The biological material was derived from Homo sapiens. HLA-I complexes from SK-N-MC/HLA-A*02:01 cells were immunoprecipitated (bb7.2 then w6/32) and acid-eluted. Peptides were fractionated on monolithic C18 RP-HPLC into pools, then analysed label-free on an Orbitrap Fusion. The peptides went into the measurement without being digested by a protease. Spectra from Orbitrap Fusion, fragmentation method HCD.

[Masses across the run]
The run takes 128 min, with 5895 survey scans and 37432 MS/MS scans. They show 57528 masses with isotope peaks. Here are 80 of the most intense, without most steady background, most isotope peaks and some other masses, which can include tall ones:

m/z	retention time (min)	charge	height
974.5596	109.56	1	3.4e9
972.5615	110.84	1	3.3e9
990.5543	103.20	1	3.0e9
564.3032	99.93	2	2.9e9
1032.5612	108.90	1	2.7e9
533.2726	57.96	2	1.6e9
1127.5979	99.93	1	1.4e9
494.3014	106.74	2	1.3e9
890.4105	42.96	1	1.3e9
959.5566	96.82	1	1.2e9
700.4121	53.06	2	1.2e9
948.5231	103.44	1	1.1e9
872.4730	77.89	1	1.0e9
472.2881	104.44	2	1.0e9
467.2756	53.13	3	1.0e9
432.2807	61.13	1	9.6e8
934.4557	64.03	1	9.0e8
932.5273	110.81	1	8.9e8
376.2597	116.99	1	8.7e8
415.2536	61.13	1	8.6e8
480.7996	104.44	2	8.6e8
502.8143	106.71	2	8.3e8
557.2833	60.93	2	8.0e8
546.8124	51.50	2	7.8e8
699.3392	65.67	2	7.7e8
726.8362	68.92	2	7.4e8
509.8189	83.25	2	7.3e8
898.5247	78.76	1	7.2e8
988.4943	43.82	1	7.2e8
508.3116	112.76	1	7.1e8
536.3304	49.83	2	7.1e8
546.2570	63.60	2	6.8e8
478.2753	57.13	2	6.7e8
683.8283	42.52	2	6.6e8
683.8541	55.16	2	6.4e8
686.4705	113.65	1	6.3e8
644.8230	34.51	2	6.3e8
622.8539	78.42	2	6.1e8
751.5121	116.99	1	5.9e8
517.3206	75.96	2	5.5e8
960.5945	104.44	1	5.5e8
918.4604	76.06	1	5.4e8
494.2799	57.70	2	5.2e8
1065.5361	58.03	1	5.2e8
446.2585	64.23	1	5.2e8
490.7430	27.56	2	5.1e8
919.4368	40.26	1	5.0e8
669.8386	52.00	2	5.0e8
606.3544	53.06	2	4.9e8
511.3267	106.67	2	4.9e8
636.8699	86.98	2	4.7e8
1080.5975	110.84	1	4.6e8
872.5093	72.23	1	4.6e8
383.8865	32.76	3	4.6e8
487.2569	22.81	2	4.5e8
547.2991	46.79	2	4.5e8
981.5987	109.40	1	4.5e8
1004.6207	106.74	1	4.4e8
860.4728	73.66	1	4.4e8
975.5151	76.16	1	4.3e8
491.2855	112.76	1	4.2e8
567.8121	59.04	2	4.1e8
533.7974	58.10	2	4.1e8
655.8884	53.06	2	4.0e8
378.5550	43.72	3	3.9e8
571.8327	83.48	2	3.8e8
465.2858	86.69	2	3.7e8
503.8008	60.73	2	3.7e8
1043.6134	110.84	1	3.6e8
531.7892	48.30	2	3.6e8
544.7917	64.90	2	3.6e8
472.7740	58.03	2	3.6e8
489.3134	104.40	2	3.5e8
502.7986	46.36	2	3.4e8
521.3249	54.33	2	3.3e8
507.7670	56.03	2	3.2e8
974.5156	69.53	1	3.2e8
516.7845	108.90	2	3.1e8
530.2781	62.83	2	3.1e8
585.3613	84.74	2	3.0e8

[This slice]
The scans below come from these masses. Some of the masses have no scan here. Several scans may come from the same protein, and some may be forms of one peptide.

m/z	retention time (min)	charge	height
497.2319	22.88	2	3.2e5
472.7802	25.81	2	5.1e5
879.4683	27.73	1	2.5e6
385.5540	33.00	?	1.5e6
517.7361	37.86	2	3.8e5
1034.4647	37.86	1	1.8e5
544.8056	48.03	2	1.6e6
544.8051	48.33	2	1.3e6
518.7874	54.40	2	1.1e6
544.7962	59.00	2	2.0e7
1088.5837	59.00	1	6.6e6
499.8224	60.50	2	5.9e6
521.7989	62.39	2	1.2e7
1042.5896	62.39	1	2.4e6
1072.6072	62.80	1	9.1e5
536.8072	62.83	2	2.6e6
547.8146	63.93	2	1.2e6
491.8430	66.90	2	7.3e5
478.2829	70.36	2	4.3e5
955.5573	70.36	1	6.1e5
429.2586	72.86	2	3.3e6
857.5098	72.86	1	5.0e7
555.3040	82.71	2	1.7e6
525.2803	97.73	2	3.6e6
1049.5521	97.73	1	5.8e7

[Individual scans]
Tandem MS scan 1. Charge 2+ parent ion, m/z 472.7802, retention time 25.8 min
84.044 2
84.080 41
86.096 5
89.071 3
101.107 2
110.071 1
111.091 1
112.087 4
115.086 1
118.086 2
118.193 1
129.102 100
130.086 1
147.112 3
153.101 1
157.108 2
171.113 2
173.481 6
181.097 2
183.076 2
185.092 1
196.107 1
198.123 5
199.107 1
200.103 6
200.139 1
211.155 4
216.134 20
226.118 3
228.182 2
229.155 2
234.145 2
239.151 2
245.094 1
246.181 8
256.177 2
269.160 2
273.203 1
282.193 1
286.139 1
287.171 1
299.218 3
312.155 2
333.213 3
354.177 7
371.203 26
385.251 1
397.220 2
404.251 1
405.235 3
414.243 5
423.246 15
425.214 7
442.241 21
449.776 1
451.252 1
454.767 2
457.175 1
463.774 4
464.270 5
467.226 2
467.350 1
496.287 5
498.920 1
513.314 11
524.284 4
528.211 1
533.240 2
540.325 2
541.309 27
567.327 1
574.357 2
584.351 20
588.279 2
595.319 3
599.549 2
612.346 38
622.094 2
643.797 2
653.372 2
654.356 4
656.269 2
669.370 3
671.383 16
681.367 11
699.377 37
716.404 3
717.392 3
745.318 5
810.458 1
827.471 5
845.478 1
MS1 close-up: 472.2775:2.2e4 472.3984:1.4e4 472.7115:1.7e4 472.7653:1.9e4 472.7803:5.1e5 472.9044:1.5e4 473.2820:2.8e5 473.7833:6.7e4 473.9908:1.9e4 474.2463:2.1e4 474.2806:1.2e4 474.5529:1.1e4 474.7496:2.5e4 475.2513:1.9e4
Best candidate: RVDAVASKV - 0.99
Peaks accounted for:
y1 118.086
y2 246.181
y3 333.213
y4 404.251
y6 574.357
b2 256.177
b3 371.203
b4 442.241
b5 541.309
b6 612.346
b7 699.377
b8 827.471
b8^2 414.243
y2-NH3 229.155
b2-NH3 239.151
b3-NH3 354.177
b4-NH3 425.214
b5-NH3 524.284
b6-NH3 595.319
b7-H2O 681.367
b8-H2O^2 405.235
a2 228.182
a5 513.314
a6 584.351
a7 671.383
prec-H2O^2 463.774
prec-NH3^2 464.270
AV internal 171.113
SK-H2O internal 198.123
SK internal 216.134
ASK-H2O internal 269.160
VDA internal 286.139
ASK internal 287.171
immonium K-NH3 84.080
immonium K 101.107
immonium R-NH3 112.087

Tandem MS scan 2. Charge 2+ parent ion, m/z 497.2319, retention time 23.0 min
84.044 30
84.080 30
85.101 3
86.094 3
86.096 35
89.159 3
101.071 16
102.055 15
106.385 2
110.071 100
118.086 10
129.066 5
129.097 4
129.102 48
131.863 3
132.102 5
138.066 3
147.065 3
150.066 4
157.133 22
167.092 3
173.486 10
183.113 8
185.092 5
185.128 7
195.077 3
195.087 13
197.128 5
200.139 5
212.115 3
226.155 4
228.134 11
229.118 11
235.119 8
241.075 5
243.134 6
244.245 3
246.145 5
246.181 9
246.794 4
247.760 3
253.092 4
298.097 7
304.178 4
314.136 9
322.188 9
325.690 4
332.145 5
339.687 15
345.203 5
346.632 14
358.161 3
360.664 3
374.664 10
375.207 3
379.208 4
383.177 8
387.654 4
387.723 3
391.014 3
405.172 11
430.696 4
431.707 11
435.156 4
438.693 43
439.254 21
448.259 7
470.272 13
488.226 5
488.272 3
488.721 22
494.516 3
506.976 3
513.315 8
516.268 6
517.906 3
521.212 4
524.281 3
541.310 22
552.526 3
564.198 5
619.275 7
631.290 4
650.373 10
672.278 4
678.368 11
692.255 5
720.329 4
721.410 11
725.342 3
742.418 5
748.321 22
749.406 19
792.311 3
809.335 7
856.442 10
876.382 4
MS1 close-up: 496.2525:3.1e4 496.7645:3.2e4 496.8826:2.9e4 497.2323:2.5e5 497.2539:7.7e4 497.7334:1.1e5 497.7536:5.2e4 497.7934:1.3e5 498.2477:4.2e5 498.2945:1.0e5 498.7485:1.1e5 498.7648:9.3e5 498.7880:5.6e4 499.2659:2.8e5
Best candidate: ALHGHCEQV - 0.99
Peaks accounted for:
y1 118.086
y2 246.145
y6 672.278
y7 809.335
y7^2 405.172
b2 185.128
b3 322.188
b4 379.208
b5 516.268
b6 619.275
b7 748.321
b7^2 374.664
b8 876.382
b8^2 438.693
y2-H2O 228.134
y2-NH3 229.118
y3-NH3 358.161
y7-NH3 792.311
b3-H2O 304.178
a2 157.133
a5 488.272
a7 720.329
prec-H2O^2 488.226
prec-NH3^2 488.721
GHC internal 298.097
HGH internal 332.145
HGHC internal 435.156
immonium E-H2O 84.044
immonium L/I 86.096
immonium Q 101.071
immonium E 102.055
immonium H 110.071
Apparently also in the isolation window: RLAEAHAKV/2 at m/z 497.79, with y2 246.181, b4 470.272, b5 541.310, b6 678.368, b7 749.406

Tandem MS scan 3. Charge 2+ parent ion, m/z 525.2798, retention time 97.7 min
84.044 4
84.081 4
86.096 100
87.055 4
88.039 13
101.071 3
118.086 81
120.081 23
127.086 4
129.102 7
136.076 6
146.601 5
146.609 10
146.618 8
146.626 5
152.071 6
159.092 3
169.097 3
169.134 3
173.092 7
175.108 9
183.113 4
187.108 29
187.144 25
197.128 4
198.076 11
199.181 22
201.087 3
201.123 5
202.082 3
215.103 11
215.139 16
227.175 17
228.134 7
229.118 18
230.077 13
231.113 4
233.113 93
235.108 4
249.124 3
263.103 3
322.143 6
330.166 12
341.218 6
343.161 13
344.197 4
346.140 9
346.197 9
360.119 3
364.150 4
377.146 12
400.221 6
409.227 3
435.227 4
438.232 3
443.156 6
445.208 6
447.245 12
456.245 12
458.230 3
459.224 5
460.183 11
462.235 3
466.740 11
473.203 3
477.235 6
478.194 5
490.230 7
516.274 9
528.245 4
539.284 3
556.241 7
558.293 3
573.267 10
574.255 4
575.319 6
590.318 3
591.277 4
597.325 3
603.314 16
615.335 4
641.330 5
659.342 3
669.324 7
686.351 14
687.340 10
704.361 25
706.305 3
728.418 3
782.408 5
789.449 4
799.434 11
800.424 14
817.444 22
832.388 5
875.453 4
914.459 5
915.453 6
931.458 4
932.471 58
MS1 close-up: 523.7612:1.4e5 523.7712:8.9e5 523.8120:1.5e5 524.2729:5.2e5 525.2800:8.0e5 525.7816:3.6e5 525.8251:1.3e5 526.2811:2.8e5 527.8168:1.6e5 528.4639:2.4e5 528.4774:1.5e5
Best candidate: ILNDFTLDV - 0.99
Peaks accounted for:
y1 118.086
y2 233.113
y3 346.197
y4 447.245
b2 227.175
b3 341.218
b4 456.245
b5 603.314
b6 704.361
b7 817.444
b8 932.471
y2-H2O 215.103
b4-H2O 438.232
b6-H2O 686.351
b6-NH3 687.340
b7-H2O 799.434
b7-NH3 800.424
b8-H2O 914.459
b8-NH3 915.453
a2 199.181
a5 575.319
a7 789.449
prec-H2O^2 516.274
TL-CO internal 187.144
TL-H2O internal 197.128
LD-CO internal 201.123
ND-CO internal 202.082
TL internal 215.139
LN internal 228.134
LD internal 229.118
ND internal 230.077
FT-H2O internal 231.113
DF-CO internal 235.108
FT internal 249.124
DF internal 263.103
TLD internal 330.166
LND internal 343.161
DFT-H2O internal 346.140
DFT internal 364.150
NDF internal 377.146
DFTL internal 477.235
NDFT internal 478.194
LNDF internal 490.230
immonium L/I 86.096
immonium N 87.055
immonium D 88.039
immonium F 120.081

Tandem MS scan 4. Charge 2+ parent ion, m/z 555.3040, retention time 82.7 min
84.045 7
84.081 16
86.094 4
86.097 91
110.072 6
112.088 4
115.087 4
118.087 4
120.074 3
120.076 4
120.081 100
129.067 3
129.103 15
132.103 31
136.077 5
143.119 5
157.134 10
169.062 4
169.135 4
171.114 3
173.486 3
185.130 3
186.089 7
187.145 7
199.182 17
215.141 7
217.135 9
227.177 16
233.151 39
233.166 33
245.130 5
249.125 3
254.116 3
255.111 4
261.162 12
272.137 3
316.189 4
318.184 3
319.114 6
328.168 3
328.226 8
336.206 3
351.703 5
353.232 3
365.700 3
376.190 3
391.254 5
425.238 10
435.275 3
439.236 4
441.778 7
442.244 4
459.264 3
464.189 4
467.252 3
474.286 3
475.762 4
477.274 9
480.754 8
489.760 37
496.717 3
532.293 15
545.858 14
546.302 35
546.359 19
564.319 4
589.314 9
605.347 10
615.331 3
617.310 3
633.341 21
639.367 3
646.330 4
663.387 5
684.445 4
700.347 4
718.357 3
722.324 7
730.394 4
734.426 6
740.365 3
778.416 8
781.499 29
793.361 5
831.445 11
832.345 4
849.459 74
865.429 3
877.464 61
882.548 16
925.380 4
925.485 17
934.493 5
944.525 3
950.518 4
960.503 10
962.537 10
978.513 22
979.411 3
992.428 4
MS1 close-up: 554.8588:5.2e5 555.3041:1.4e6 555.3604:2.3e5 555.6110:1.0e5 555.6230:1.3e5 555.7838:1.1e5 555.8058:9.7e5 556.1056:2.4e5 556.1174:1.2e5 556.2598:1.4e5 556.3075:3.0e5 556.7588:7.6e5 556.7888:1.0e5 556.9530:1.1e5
Best candidate: FLDRTPFTL - 0.99
Peaks accounted for:
y1 132.103
y2 233.151
y4 477.274
y6 734.426
y7 849.459
y8 962.537
b2 261.162
b3 376.190
b4 532.293
b5 633.341
b6 730.394
b6^2 365.700
b7 877.464
b7^2 439.236
b8 978.513
b8^2 489.760
y2-H2O 215.141
y4-H2O 459.264
y7-H2O 831.445
y8-H2O 944.525
b5-H2O 615.331
b8-H2O 960.503
b8-H2O^2 480.754
a2 233.166
a5 605.347
a8 950.518
prec-H2O^2 546.302
PF-CO internal 217.135
PF internal 245.130
FT internal 249.125
DR internal 272.137
immonium L/I 86.097
immonium R-NH3 112.088
immonium F 120.081
Apparently also in the isolation window: LLTPVRLPSI/2 at m/z 554.86, with b2 227.177, y3 316.189, b3 328.226, y6 684.445, y7 781.499, y8 882.548

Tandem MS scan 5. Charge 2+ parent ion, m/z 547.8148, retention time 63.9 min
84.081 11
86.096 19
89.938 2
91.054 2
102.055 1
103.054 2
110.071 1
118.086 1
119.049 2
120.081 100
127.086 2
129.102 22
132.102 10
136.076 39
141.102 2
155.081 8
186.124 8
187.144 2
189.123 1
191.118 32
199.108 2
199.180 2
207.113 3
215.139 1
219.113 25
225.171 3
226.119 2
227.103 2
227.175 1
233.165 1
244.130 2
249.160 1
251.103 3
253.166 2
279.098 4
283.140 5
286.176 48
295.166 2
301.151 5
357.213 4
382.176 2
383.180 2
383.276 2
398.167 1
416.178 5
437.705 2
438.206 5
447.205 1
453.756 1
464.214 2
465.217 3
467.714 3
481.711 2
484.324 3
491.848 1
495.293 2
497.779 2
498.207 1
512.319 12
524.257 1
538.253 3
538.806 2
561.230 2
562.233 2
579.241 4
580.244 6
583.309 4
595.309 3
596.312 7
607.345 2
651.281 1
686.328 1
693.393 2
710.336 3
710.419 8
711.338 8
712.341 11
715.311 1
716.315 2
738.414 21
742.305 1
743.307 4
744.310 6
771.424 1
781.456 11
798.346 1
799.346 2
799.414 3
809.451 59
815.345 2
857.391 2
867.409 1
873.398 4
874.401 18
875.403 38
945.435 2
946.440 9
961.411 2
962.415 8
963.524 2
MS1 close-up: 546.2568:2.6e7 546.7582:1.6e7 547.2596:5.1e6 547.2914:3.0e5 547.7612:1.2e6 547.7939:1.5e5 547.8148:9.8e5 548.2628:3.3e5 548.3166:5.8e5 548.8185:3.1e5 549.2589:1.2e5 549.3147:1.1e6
Best candidate: RLLEPEAPGL - 0.98
Peaks accounted for:
y1 132.102
y2 189.123
y3 286.176
y4 357.213
y6 583.309
b3 383.276
b4 512.319
b6 738.414
b7 809.451
b8^2 453.756
b9 963.524
b2-NH3 253.166
b4-NH3 495.293
a4 484.324
a6 710.419
a7 781.456
prec-H2O^2 538.806
APG internal 226.119
immonium L/I 86.096
immonium E 102.055
Apparently also in the isolation window: FAYDGKDYL/2 at m/z 546.26, with b2 219.113, y2 295.166, b3 382.176, y5 595.309, y6 710.336, y7 873.398

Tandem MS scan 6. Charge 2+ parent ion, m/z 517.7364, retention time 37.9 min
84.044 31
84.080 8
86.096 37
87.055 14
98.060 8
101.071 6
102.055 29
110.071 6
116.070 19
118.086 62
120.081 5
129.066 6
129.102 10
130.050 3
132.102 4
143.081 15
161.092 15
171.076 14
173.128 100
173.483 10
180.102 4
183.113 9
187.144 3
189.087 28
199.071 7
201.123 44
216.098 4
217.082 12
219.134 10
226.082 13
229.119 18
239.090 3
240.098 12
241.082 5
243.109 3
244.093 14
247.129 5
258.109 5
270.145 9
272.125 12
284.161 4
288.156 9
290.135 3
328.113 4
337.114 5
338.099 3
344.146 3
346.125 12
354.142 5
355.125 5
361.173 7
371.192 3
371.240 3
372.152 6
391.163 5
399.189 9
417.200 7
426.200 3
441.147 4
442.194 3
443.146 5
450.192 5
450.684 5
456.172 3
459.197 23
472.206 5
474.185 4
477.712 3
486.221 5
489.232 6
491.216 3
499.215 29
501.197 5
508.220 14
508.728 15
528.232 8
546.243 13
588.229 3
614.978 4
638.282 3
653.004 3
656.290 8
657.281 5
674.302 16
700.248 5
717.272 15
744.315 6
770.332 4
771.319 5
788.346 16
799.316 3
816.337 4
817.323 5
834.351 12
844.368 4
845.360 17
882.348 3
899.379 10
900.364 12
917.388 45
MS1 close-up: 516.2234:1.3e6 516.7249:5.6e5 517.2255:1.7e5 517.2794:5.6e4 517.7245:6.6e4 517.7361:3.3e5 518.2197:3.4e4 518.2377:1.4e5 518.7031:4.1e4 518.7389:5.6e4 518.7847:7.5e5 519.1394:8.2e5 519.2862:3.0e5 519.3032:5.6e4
Best candidate: SLSEEQNEV - 0.99
Peaks accounted for:
y1 118.086
y2 247.129
y3 361.173
y4 489.232
y7 834.351
b2 201.123
b3 288.156
b4 417.200
b5 546.243
b6 674.302
b7 788.346
b8 917.388
y2-H2O 229.119
y3-NH3 344.146
y4-NH3 472.206
y7-H2O 816.337
y7-NH3 817.323
b2-H2O 183.113
b3-H2O 270.145
b4-H2O 399.189
b5-H2O 528.232
b6-H2O 656.290
b6-NH3 657.281
b7-H2O 770.332
b7-NH3 771.319
b8-H2O 899.379
b8-NH3 900.364
a2 173.128
prec-H2O^2 508.728
SE-CO internal 189.087
SE-H2O internal 199.071
NE-CO internal 216.098
SE internal 217.082
NE-H2O internal 226.082
EQ-H2O internal 240.098
QN internal 243.109
NE internal 244.093
EQ internal 258.109
SEE-H2O internal 328.113
SEE internal 346.125
EQN-H2O internal 354.142
EQN internal 372.152
SEEQ internal 474.185
EEQN internal 501.197
immonium E-H2O 84.044
immonium L/I 86.096
immonium N 87.055
immonium Q 101.071
immonium E 102.055

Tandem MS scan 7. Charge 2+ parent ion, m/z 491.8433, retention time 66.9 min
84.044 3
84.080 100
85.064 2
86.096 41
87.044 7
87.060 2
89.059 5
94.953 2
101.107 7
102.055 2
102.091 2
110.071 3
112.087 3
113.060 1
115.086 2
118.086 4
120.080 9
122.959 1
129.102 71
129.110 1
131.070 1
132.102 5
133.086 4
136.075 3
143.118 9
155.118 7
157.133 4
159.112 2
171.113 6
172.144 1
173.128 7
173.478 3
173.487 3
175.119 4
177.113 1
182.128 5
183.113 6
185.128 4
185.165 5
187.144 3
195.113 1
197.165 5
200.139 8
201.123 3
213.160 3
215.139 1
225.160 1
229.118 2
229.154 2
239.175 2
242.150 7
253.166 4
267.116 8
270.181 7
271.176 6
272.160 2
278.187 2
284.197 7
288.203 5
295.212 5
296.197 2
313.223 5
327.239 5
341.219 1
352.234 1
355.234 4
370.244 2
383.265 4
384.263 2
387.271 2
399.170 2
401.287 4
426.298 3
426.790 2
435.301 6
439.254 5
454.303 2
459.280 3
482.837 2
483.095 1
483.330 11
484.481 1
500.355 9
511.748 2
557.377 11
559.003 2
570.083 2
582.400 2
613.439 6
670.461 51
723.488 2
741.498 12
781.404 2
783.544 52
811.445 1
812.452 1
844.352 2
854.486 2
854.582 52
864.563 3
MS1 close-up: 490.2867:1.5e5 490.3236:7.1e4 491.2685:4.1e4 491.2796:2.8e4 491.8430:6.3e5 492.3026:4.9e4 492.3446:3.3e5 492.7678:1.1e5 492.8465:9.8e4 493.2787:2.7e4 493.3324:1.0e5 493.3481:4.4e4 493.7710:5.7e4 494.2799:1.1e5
Best candidate: KALGLVIRL - 0.99
Peaks accounted for:
y1 132.102
y2 288.203
y3 401.287
y4 500.355
y5 613.439
y6 670.461
y7 783.544
y8 854.582
b2 200.139
b3 313.223
b4 370.244
b5 483.330
b6 582.400
b8^2 426.298
y2-NH3 271.176
y3-NH3 384.263
b2-H2O 182.128
b2-NH3 183.113
b3-H2O 295.212
b3-NH3 296.197
b4-H2O 352.234
b4-NH3^2 177.113
a1 101.107
a2 172.144
prec-H2O^2 482.837
LG-CO internal 143.118
AL-CO internal 157.133
LG internal 171.113
AL internal 185.128
LV-CO internal 185.165
LV internal 213.160
ALG internal 242.150
GLV internal 270.181
LGL internal 284.197
ALGL internal 355.234
LGLV internal 383.265
immonium K-NH3 84.080
immonium L/I 86.096
immonium R-NH3 112.087

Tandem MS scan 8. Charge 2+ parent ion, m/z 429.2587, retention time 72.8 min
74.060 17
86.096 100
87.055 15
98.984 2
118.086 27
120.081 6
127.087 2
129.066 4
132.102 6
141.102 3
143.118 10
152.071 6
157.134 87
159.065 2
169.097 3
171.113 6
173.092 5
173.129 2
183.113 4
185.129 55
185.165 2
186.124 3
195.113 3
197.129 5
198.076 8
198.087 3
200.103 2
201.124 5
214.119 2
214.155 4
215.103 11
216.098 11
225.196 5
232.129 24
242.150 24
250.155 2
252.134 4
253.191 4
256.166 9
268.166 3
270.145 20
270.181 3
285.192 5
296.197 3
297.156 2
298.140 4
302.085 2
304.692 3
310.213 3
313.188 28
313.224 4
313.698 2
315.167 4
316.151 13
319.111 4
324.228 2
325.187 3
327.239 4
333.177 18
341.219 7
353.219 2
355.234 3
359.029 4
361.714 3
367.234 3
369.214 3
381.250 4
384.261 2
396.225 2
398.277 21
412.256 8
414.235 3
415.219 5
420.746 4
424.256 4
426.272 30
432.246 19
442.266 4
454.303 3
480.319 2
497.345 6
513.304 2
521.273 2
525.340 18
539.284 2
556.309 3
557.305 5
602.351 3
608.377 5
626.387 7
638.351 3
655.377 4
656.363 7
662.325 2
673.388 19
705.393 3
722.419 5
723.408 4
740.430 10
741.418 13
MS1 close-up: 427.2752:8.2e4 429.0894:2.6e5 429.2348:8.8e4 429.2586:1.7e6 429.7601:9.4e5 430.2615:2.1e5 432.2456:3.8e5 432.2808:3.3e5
Best candidate: ALAGIVTNV - 0.99
Peaks accounted for:
y1 118.086
y2 232.129
y3 333.177
y4 432.246
y6 602.351
y7 673.388
b2 185.129
b3 256.166
b4 313.188
b5 426.272
b6 525.340
b7 626.387
b8 740.430
y2-H2O 214.119
y2-NH3 215.103
y3-H2O 315.167
y3-NH3 316.151
y4-H2O 414.235
y4-NH3 415.219
y7-H2O 655.377
y7-NH3 656.363
b7-H2O 608.377
b8-H2O 722.419
b8-NH3 723.408
a2 157.134
a4 285.192
a5 398.277
a6 497.345
prec-NH3^2 420.746
AG internal 129.066
GI-CO internal 143.118
GI internal 171.113
VT-CO internal 173.129
VT-H2O internal 183.113
TN-H2O internal 198.087
VT internal 201.124
TN internal 216.098
LAG internal 242.150
GIV internal 270.181
AGIV internal 341.219
LAGI internal 355.234
immonium T 74.060
immonium L/I 86.096
immonium N 87.055

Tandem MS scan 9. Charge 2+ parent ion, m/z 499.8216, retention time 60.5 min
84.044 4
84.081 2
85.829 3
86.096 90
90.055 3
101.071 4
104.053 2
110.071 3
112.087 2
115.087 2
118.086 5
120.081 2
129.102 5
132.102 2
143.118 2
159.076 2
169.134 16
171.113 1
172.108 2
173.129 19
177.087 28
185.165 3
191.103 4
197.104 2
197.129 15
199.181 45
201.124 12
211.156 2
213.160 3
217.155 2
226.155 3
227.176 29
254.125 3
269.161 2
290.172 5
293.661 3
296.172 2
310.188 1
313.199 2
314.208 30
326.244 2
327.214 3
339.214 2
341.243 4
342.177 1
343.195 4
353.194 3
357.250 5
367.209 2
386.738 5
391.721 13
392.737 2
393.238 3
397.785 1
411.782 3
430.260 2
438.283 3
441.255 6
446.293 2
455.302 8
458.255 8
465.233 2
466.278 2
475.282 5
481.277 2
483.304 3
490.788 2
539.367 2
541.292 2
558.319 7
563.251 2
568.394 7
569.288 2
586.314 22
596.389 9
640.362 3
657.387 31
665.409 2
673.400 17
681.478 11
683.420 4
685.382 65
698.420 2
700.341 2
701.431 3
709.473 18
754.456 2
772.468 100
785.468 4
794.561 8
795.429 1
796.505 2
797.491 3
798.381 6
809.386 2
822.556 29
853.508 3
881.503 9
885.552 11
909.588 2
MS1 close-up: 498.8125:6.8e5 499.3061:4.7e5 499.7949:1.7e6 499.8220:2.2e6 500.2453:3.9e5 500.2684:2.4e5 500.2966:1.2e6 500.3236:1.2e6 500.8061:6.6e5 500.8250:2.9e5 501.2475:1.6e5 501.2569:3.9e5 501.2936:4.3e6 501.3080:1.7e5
Best candidate: IIVGRGIISA - 0.99
Peaks accounted for:
y1 90.055
y2 177.087
y3 290.172
y7 673.400
y8 772.468
y8^2 386.738
y9 885.552
b2 227.176
b3 326.244
b5 539.367
b6 596.389
b7 709.473
b8 822.556
b8^2 411.782
b9 909.588
b9^2 455.302
y2-H2O 159.076
y8-H2O 754.456
b9-H2O^2 446.293
a2 199.181
a6 568.394
a7 681.478
a8 794.561
GI-CO internal 143.118
GI internal 171.113
IS-CO internal 173.129
IV-CO internal 185.165
IS internal 201.124
IV internal 213.160
VGR internal 313.199
IIS internal 314.208
RGI internal 327.214
immonium L/I 86.096
immonium R-NH3 112.087

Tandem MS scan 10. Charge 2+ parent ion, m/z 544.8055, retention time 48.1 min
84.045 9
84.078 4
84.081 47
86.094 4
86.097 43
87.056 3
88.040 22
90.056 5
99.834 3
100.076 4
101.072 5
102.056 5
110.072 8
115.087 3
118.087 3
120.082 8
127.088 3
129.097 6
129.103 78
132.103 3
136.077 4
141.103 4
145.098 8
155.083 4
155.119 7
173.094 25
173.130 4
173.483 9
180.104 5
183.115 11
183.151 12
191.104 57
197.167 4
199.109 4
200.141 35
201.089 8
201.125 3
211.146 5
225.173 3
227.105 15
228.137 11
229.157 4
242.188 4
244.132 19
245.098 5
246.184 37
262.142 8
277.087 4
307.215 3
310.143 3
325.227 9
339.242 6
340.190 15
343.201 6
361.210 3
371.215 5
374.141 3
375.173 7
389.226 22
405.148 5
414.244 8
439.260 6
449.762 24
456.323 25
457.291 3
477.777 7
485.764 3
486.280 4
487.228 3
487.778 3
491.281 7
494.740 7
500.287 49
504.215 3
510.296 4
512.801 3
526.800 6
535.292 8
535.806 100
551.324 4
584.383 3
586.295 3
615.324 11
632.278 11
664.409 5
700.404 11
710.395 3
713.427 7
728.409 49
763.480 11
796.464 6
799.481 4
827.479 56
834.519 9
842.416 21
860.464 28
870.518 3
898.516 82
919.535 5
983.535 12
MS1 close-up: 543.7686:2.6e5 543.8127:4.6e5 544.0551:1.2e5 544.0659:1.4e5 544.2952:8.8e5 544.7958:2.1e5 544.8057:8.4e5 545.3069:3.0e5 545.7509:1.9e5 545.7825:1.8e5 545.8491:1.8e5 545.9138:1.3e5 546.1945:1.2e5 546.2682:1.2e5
Best candidate: KLM[Oxidation]PEIVATA - 0.99
Peaks accounted for:
y1 90.056
y2 191.104
y3 262.142
y4 361.210
b2 242.188
b3 389.226
b4 486.280
b5 615.324
b6 728.409
b7 827.479
b7^2 414.244
b8 898.516
b8^2 449.762
b9^2 500.287
y2-H2O 173.094
y3-H2O 244.132
y4-H2O 343.201
b3-CH4SO 325.227
b3-H2O 371.215
b5-CH4SO 551.324
b6-CH4SO 664.409
b6-H2O 710.395
b7-CH4SO 763.480
b8-CH4SO 834.519
b9-H2O^2 491.281
a7 799.481
a8 870.518
prec-H2O^2 535.806
PE-CO internal 199.109
PE internal 227.105
M[Oxidation]P internal 245.098
PEI internal 340.190
M[Oxidation]PE internal 374.141
PEIV internal 439.260
LM[Oxidation]PE internal 487.228
PEIVA internal 510.296
immonium E-H2O 84.045
immonium K-NH3 84.081
immonium L/I 86.097
immonium E 102.056
Apparently also in the isolation window: NLM[Oxidation]EQPIKV/2 at m/z 544.30, with y1 118.087, b2 228.137, y2 246.184, b3 375.173, y4 456.323, b4 504.215, y5 584.383, b5 632.278, y6 713.427, b7 842.416, y7 860.464

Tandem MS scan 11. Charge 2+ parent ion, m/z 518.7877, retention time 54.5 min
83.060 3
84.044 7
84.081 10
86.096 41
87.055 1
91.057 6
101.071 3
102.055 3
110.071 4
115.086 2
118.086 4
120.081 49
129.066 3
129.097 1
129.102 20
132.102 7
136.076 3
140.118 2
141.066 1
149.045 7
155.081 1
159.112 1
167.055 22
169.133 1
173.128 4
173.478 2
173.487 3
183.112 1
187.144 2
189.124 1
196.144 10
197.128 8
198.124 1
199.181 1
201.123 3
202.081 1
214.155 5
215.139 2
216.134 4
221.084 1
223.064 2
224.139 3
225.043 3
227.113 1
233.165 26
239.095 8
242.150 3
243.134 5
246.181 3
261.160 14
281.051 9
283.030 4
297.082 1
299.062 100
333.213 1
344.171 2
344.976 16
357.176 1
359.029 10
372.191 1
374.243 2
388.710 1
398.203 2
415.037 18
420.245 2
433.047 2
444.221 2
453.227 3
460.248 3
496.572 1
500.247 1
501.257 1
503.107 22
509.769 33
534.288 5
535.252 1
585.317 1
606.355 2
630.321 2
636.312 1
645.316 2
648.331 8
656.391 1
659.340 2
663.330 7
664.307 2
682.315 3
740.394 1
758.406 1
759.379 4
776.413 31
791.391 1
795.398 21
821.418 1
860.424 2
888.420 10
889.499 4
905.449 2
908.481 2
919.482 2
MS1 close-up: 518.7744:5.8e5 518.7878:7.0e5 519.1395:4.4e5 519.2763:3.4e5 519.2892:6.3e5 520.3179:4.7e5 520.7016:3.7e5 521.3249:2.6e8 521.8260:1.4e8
Best candidate: FLLENSSKV - 0.99
Peaks accounted for:
y1 118.086
y2 246.181
y3 333.213
y4 420.245
y5 534.288
y6 663.330
y7 776.413
y7^2 388.710
y8 889.499
b2 261.160
b3 374.243
b7 791.391
b8 919.482
b8^2 460.248
y6-H2O 645.316
y7-H2O 758.406
a2 233.165
LEN internal 357.176
immonium E-H2O 84.044
immonium K-NH3 84.081
immonium L/I 86.096
immonium N 87.055
immonium E 102.055
immonium F 120.081
Apparently also in the isolation window: QLFGRSSEL/2 at m/z 518.78, with y1 132.102, b2 242.150, y6 648.331, y7 795.398, b8 905.449, y8 908.481

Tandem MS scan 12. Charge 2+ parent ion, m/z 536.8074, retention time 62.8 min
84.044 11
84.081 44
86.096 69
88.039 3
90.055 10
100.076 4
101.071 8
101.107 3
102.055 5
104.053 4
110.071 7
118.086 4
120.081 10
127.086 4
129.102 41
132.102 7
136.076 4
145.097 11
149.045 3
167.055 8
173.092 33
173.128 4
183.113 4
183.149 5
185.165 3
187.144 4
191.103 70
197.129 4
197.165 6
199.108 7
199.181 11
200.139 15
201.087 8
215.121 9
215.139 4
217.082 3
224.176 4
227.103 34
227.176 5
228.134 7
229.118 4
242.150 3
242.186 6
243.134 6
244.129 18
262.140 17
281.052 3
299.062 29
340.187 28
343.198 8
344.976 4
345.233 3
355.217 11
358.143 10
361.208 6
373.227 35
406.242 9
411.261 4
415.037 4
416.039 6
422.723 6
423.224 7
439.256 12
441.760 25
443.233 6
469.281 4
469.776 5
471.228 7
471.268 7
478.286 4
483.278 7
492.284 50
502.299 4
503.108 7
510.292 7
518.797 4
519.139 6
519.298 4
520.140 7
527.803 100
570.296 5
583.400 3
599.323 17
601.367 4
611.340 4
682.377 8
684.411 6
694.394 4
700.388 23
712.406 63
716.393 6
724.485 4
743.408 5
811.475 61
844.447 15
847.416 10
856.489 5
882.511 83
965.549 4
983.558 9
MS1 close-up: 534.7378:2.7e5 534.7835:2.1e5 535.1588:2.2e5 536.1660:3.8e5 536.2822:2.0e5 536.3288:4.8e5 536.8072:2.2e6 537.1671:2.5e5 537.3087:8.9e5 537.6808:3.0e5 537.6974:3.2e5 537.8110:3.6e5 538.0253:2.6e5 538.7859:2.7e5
Against scan 10, this peptide measures about 16.00 Da lighter. The peaks in common include scan 10's b2, y1, y2, y3 and y4. Moved by the same mass, divided by the ion's charge: scan 10's b3 to 373.227, b5 to 599.323, b6 to 712.406, b7 to 811.475, b7^2 to 406.242.
Best candidate: KLMPEIVATA - 0.99
Peaks accounted for:
y1 90.055
y2 191.103
y3 262.140
y4 361.208
y7 700.388
b2 242.186
b3 373.227
b5 599.323
b6 712.406
b7 811.475
b7^2 406.242
b8 882.511
b8^2 441.760
b9 983.558
b9^2 492.284
y2-H2O 173.092
y3-H2O 244.129
y4-H2O 343.198
y7-H2O 682.377
b2-H2O 224.176
b3-H2O 355.217
b6-H2O 694.394
b9-H2O 965.549
b9-H2O^2 483.278
a1 101.107
a3 345.233
a6 684.411
prec-H2O^2 527.803
PE-CO internal 199.108
EI-CO internal 215.139
PE internal 227.103
EI internal 243.134
PEI internal 340.187
MPE internal 358.143
PEIV internal 439.256
LMPE internal 471.228
PEIVA internal 510.292
PEIVAT internal 611.340
immonium E-H2O 84.044
immonium K-NH3 84.081
immonium L/I 86.096
immonium E 102.055
immonium M 104.053
Apparently also in the isolation window: NLQDVVERV/2 at m/z 536.29, with y1 118.086, b2 228.134, y4 502.299, y5 601.367, y6 716.393, y7 844.447

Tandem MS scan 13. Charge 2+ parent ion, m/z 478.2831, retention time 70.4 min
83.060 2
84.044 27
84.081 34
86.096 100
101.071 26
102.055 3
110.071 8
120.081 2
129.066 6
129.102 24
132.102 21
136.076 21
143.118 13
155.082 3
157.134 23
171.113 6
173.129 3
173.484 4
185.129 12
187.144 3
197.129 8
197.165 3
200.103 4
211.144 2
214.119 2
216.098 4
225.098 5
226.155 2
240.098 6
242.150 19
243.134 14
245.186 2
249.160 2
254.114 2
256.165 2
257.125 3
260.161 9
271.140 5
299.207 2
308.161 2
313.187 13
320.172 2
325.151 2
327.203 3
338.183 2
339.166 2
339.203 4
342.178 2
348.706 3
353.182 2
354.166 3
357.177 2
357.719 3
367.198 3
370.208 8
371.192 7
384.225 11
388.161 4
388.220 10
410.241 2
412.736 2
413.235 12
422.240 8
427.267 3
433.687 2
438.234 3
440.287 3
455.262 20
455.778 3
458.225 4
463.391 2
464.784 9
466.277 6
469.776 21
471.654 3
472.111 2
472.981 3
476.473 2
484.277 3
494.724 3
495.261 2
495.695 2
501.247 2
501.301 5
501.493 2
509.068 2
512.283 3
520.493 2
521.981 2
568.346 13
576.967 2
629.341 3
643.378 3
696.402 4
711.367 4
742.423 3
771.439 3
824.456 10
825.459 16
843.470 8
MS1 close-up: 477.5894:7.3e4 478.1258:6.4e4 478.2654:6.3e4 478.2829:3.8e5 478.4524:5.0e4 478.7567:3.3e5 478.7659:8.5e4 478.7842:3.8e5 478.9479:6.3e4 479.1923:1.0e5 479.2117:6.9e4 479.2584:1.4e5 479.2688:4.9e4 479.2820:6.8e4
Best candidate: ALQAAIQQL - 0.99
Peaks accounted for:
y1 132.102
y2 260.161
y3 388.220
y4 501.301
y6 643.378
y7 771.439
b2 185.129
b3 313.187
b4 384.225
b5 455.262
b6 568.346
b7 696.402
b8 824.456
y2-H2O 242.150
y2-NH3 243.134
y3-H2O 370.208
y3-NH3 371.192
y4-NH3 484.277
b4-NH3 367.198
b5-NH3 438.234
a2 157.134
a5 427.267
QA internal 200.103
AAI internal 256.165
QQ internal 257.125
QAA internal 271.140
immonium Q-NH3 84.044
immonium L/I 86.096
immonium Q 101.071

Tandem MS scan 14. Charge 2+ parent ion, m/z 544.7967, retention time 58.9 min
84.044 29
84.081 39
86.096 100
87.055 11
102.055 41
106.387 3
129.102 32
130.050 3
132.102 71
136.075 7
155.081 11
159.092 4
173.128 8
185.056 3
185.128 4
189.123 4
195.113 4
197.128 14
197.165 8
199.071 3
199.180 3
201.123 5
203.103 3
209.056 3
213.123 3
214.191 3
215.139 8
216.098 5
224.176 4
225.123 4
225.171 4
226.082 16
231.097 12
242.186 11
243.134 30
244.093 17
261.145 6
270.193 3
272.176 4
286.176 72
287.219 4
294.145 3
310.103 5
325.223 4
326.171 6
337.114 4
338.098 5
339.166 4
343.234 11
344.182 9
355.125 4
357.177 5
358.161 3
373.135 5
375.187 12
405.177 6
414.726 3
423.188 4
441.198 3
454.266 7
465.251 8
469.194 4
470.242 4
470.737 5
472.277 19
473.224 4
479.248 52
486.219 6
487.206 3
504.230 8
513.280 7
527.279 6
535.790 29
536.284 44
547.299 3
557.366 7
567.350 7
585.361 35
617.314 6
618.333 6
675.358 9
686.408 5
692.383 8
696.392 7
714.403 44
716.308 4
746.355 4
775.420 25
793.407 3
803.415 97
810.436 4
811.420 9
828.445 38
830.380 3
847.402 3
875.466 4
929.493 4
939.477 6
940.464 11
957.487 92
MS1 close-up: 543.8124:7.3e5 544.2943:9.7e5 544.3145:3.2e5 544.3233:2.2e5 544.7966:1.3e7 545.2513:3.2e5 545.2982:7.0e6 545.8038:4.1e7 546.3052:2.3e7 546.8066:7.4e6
Best candidate: KLTELENEL - 0.99
Peaks accounted for:
y1 132.102
y2 261.145
y3 375.187
y4 504.230
y5 617.314
y6 746.355
y7 847.402
b2 242.186
b3 343.234
b4 472.277
b5 585.361
b6 714.403
b7 828.445
b7^2 414.726
b8 957.487
b8^2 479.248
y2-H2O 243.134
y3-H2O 357.177
y3-NH3 358.161
y4-H2O 486.219
y4-NH3 487.206
y7-NH3 830.380
b2-H2O 224.176
b3-H2O 325.223
b4-H2O 454.266
b5-H2O 567.350
b6-H2O 696.392
b7-H2O 810.436
b7-NH3 811.420
b8-H2O 939.477
b8-NH3 940.464
b8-H2O^2 470.242
b8-NH3^2 470.737
a2 214.191
a5 557.366
a6 686.408
a8 929.493
prec-H2O^2 535.790
prec-NH3^2 536.284
LT-H2O internal 197.128
TE-CO internal 203.103
LT internal 215.139
EN-CO internal 216.098
EN-H2O internal 226.082
TE internal 231.097
EN internal 244.093
LTE-H2O internal 326.171
LTE internal 344.182
ENE-H2O internal 355.125
ENE internal 373.135
TELE internal 473.224
immonium E-H2O 84.044
immonium K-NH3 84.081
immonium L/I 86.096
immonium N 87.055
immonium E 102.055

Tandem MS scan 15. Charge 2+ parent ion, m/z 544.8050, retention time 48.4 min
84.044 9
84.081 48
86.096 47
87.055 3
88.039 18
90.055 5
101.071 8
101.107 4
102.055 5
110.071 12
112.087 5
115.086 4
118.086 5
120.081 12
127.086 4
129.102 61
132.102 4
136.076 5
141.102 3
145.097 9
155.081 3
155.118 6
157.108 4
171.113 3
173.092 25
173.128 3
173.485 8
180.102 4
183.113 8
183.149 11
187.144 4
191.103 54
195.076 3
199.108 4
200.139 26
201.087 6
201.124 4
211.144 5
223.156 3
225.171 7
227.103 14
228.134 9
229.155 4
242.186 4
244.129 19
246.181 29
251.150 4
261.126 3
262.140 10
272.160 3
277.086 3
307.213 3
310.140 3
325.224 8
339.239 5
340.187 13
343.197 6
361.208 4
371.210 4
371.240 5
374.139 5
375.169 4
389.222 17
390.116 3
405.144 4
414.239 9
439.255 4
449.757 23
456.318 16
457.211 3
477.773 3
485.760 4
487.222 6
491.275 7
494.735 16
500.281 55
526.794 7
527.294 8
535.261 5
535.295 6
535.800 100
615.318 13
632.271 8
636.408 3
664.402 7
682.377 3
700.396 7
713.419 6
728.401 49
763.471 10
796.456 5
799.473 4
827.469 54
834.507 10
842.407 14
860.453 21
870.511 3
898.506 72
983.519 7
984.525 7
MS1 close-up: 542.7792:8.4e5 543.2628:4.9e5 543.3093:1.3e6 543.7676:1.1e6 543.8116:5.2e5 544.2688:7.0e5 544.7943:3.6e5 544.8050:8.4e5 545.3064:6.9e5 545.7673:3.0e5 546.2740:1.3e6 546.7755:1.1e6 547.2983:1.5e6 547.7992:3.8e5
The same precursor as scan 10 and at about the same time. The peaks in common include that scan's b7^2, b8, b8^2, b9^2, y1, y2, y3 and y4.
Best candidate: KLM[Oxidation]PEIVATA - 0.99
Peaks accounted for:
y1 90.055
y2 191.103
y3 262.140
y4 361.208
b2 242.186
b3 389.222
b5 615.318
b6 728.401
b7 827.469
b7^2 414.239
b8 898.506
b8^2 449.757
b9^2 500.281
y2-H2O 173.092
y3-H2O 244.129
y4-H2O 343.197
y7-H2O 682.377
b3-CH4SO 325.224
b3-H2O 371.210
b6-CH4SO 664.402
b7-CH4SO 763.471
b8-CH4SO 834.507
b9-H2O^2 491.275
a1 101.107
a7 799.473
a8 870.511
prec-H2O^2 535.800
VA internal 171.113
PE-CO internal 199.108
PE internal 227.103
LM[Oxidation] internal 261.126
VAT internal 272.160
PEI internal 340.187
M[Oxidation]PE internal 374.139
PEIV internal 439.255
LM[Oxidation]PE internal 487.222
immonium E-H2O 84.044
immonium K-NH3 84.081
immonium L/I 86.096
immonium E 102.055
Apparently also in the isolation window: NLM[Oxidation]EQPIKV/2 at m/z 544.30, with y1 118.086, b2 228.134, y2 246.181, b3 375.169, y4 456.318, b5 632.271, y6 713.419, b7 842.407, y7 860.453

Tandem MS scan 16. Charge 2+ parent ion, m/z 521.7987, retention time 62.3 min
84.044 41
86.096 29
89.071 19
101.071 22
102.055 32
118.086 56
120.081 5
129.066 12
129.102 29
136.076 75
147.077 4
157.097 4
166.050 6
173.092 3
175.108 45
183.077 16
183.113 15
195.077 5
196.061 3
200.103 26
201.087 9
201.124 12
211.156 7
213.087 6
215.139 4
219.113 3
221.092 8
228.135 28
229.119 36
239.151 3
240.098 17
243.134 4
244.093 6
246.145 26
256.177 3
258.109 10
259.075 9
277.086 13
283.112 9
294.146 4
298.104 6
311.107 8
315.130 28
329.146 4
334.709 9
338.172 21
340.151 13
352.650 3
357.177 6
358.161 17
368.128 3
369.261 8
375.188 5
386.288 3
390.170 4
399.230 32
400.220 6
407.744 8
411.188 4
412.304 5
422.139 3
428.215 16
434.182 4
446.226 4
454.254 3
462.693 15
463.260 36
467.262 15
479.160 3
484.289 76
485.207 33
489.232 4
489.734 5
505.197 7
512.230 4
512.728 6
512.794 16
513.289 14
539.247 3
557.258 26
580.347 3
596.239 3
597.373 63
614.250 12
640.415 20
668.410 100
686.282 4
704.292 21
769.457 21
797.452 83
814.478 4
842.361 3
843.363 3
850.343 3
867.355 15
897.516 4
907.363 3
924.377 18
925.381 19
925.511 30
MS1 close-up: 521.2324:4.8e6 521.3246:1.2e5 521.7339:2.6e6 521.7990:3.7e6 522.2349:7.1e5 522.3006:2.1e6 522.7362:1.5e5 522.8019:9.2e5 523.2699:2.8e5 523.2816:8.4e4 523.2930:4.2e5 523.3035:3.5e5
Best candidate: RVLDLAEQV - 0.99
Peaks accounted for:
y1 118.086
y2 246.145
y3 375.188
y4 446.226
b2 256.177
b3 369.261
b4 484.289
b5 597.373
b6 668.410
b6^2 334.709
b7 797.452
b7^2 399.230
b8 925.511
b8^2 463.260
y2-H2O 228.135
y2-NH3 229.119
y3-H2O 357.177
y3-NH3 358.161
y4-H2O 428.215
b2-NH3 239.151
b4-NH3 467.262
b5-NH3 580.347
b8-H2O^2 454.254
a6 640.415
a7 769.457
a8 897.516
prec-H2O^2 512.794
prec-NH3^2 513.289
AE-CO internal 173.092
AE-H2O internal 183.077
AE internal 201.087
EQ-H2O internal 240.098
EQ internal 258.109
AEQ internal 329.146
immonium E-H2O 84.044
immonium L/I 86.096
immonium Q 101.071
immonium E 102.055
Apparently also in the isolation window: AQDLEM[Oxidation]YGV/2 at m/z 521.23, with y2 175.108, b2 200.103, b3 315.130, y3 338.172, y4 485.207, b5 557.258, y5 614.250, b6 704.292, y7 842.361, b7 867.355, b8 924.377

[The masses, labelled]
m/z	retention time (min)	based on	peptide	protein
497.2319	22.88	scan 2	ALHGHCEQV	TMEM248
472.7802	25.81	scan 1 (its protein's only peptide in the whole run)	RVDAVASKV	CHMP1A (rests on one peptide)
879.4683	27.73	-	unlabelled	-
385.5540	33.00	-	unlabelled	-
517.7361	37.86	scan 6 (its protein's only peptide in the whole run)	SLSEEQNEV	ARHGAP32 (rests on one peptide)
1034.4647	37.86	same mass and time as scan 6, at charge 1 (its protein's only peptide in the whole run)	SLSEEQNEV	ARHGAP32 (rests on one peptide)
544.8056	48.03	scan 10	KLM[Oxidation]PEIVATA	GCN1
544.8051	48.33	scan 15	KLM[Oxidation]PEIVATA	GCN1
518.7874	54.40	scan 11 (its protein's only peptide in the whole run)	FLLENSSKV	FCHSD2 (rests on one peptide)
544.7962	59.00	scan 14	KLTELENEL	AFDN
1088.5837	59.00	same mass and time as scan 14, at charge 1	KLTELENEL	AFDN
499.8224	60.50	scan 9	IIVGRGIISA	UMPS
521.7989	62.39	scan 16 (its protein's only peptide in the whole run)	RVLDLAEQV	RBM17 (rests on one peptide)
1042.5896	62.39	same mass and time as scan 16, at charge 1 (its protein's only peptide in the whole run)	RVLDLAEQV	RBM17 (rests on one peptide)
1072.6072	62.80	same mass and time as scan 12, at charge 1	KLMPEIVATA	GCN1
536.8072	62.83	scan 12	KLMPEIVATA	GCN1
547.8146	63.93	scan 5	RLLEPEAPGL	AFDN
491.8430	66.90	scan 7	KALGLVIRL	GCN1
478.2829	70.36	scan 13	ALQAAIQQL	GCN1
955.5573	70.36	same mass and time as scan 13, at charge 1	ALQAAIQQL	GCN1
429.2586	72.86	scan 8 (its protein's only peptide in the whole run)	ALAGIVTNV	HSF2BP (rests on one peptide)
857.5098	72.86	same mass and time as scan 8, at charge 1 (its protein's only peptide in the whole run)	ALAGIVTNV	HSF2BP (rests on one peptide)
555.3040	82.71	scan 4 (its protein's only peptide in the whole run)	FLDRTPFTL	USP6NL (rests on one peptide)
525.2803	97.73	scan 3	ILNDFTLDV	UMPS
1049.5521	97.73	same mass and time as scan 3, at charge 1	ILNDFTLDV	UMPS

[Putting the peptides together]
- Scans 3 and 9: 2 peptides of Uridine 5'-monophosphate synthase (UMPS, P11172). These scans cover residues 286-294 and 447-456 of its 480 residues.
- Scans 5 and 14: 2 peptides of Afadin (AFDN, P55196). These scans cover residues 1674-1683 and 1813-1821 of its 1824 residues.
- Scans 7, 10, 12, 13 and 15: 3 peptides of Stalled ribosome sensor GCN1 (GCN1, Q92616). These scans cover residues 69-77, 1734-1743 and 2285-2293 of its 2671 residues.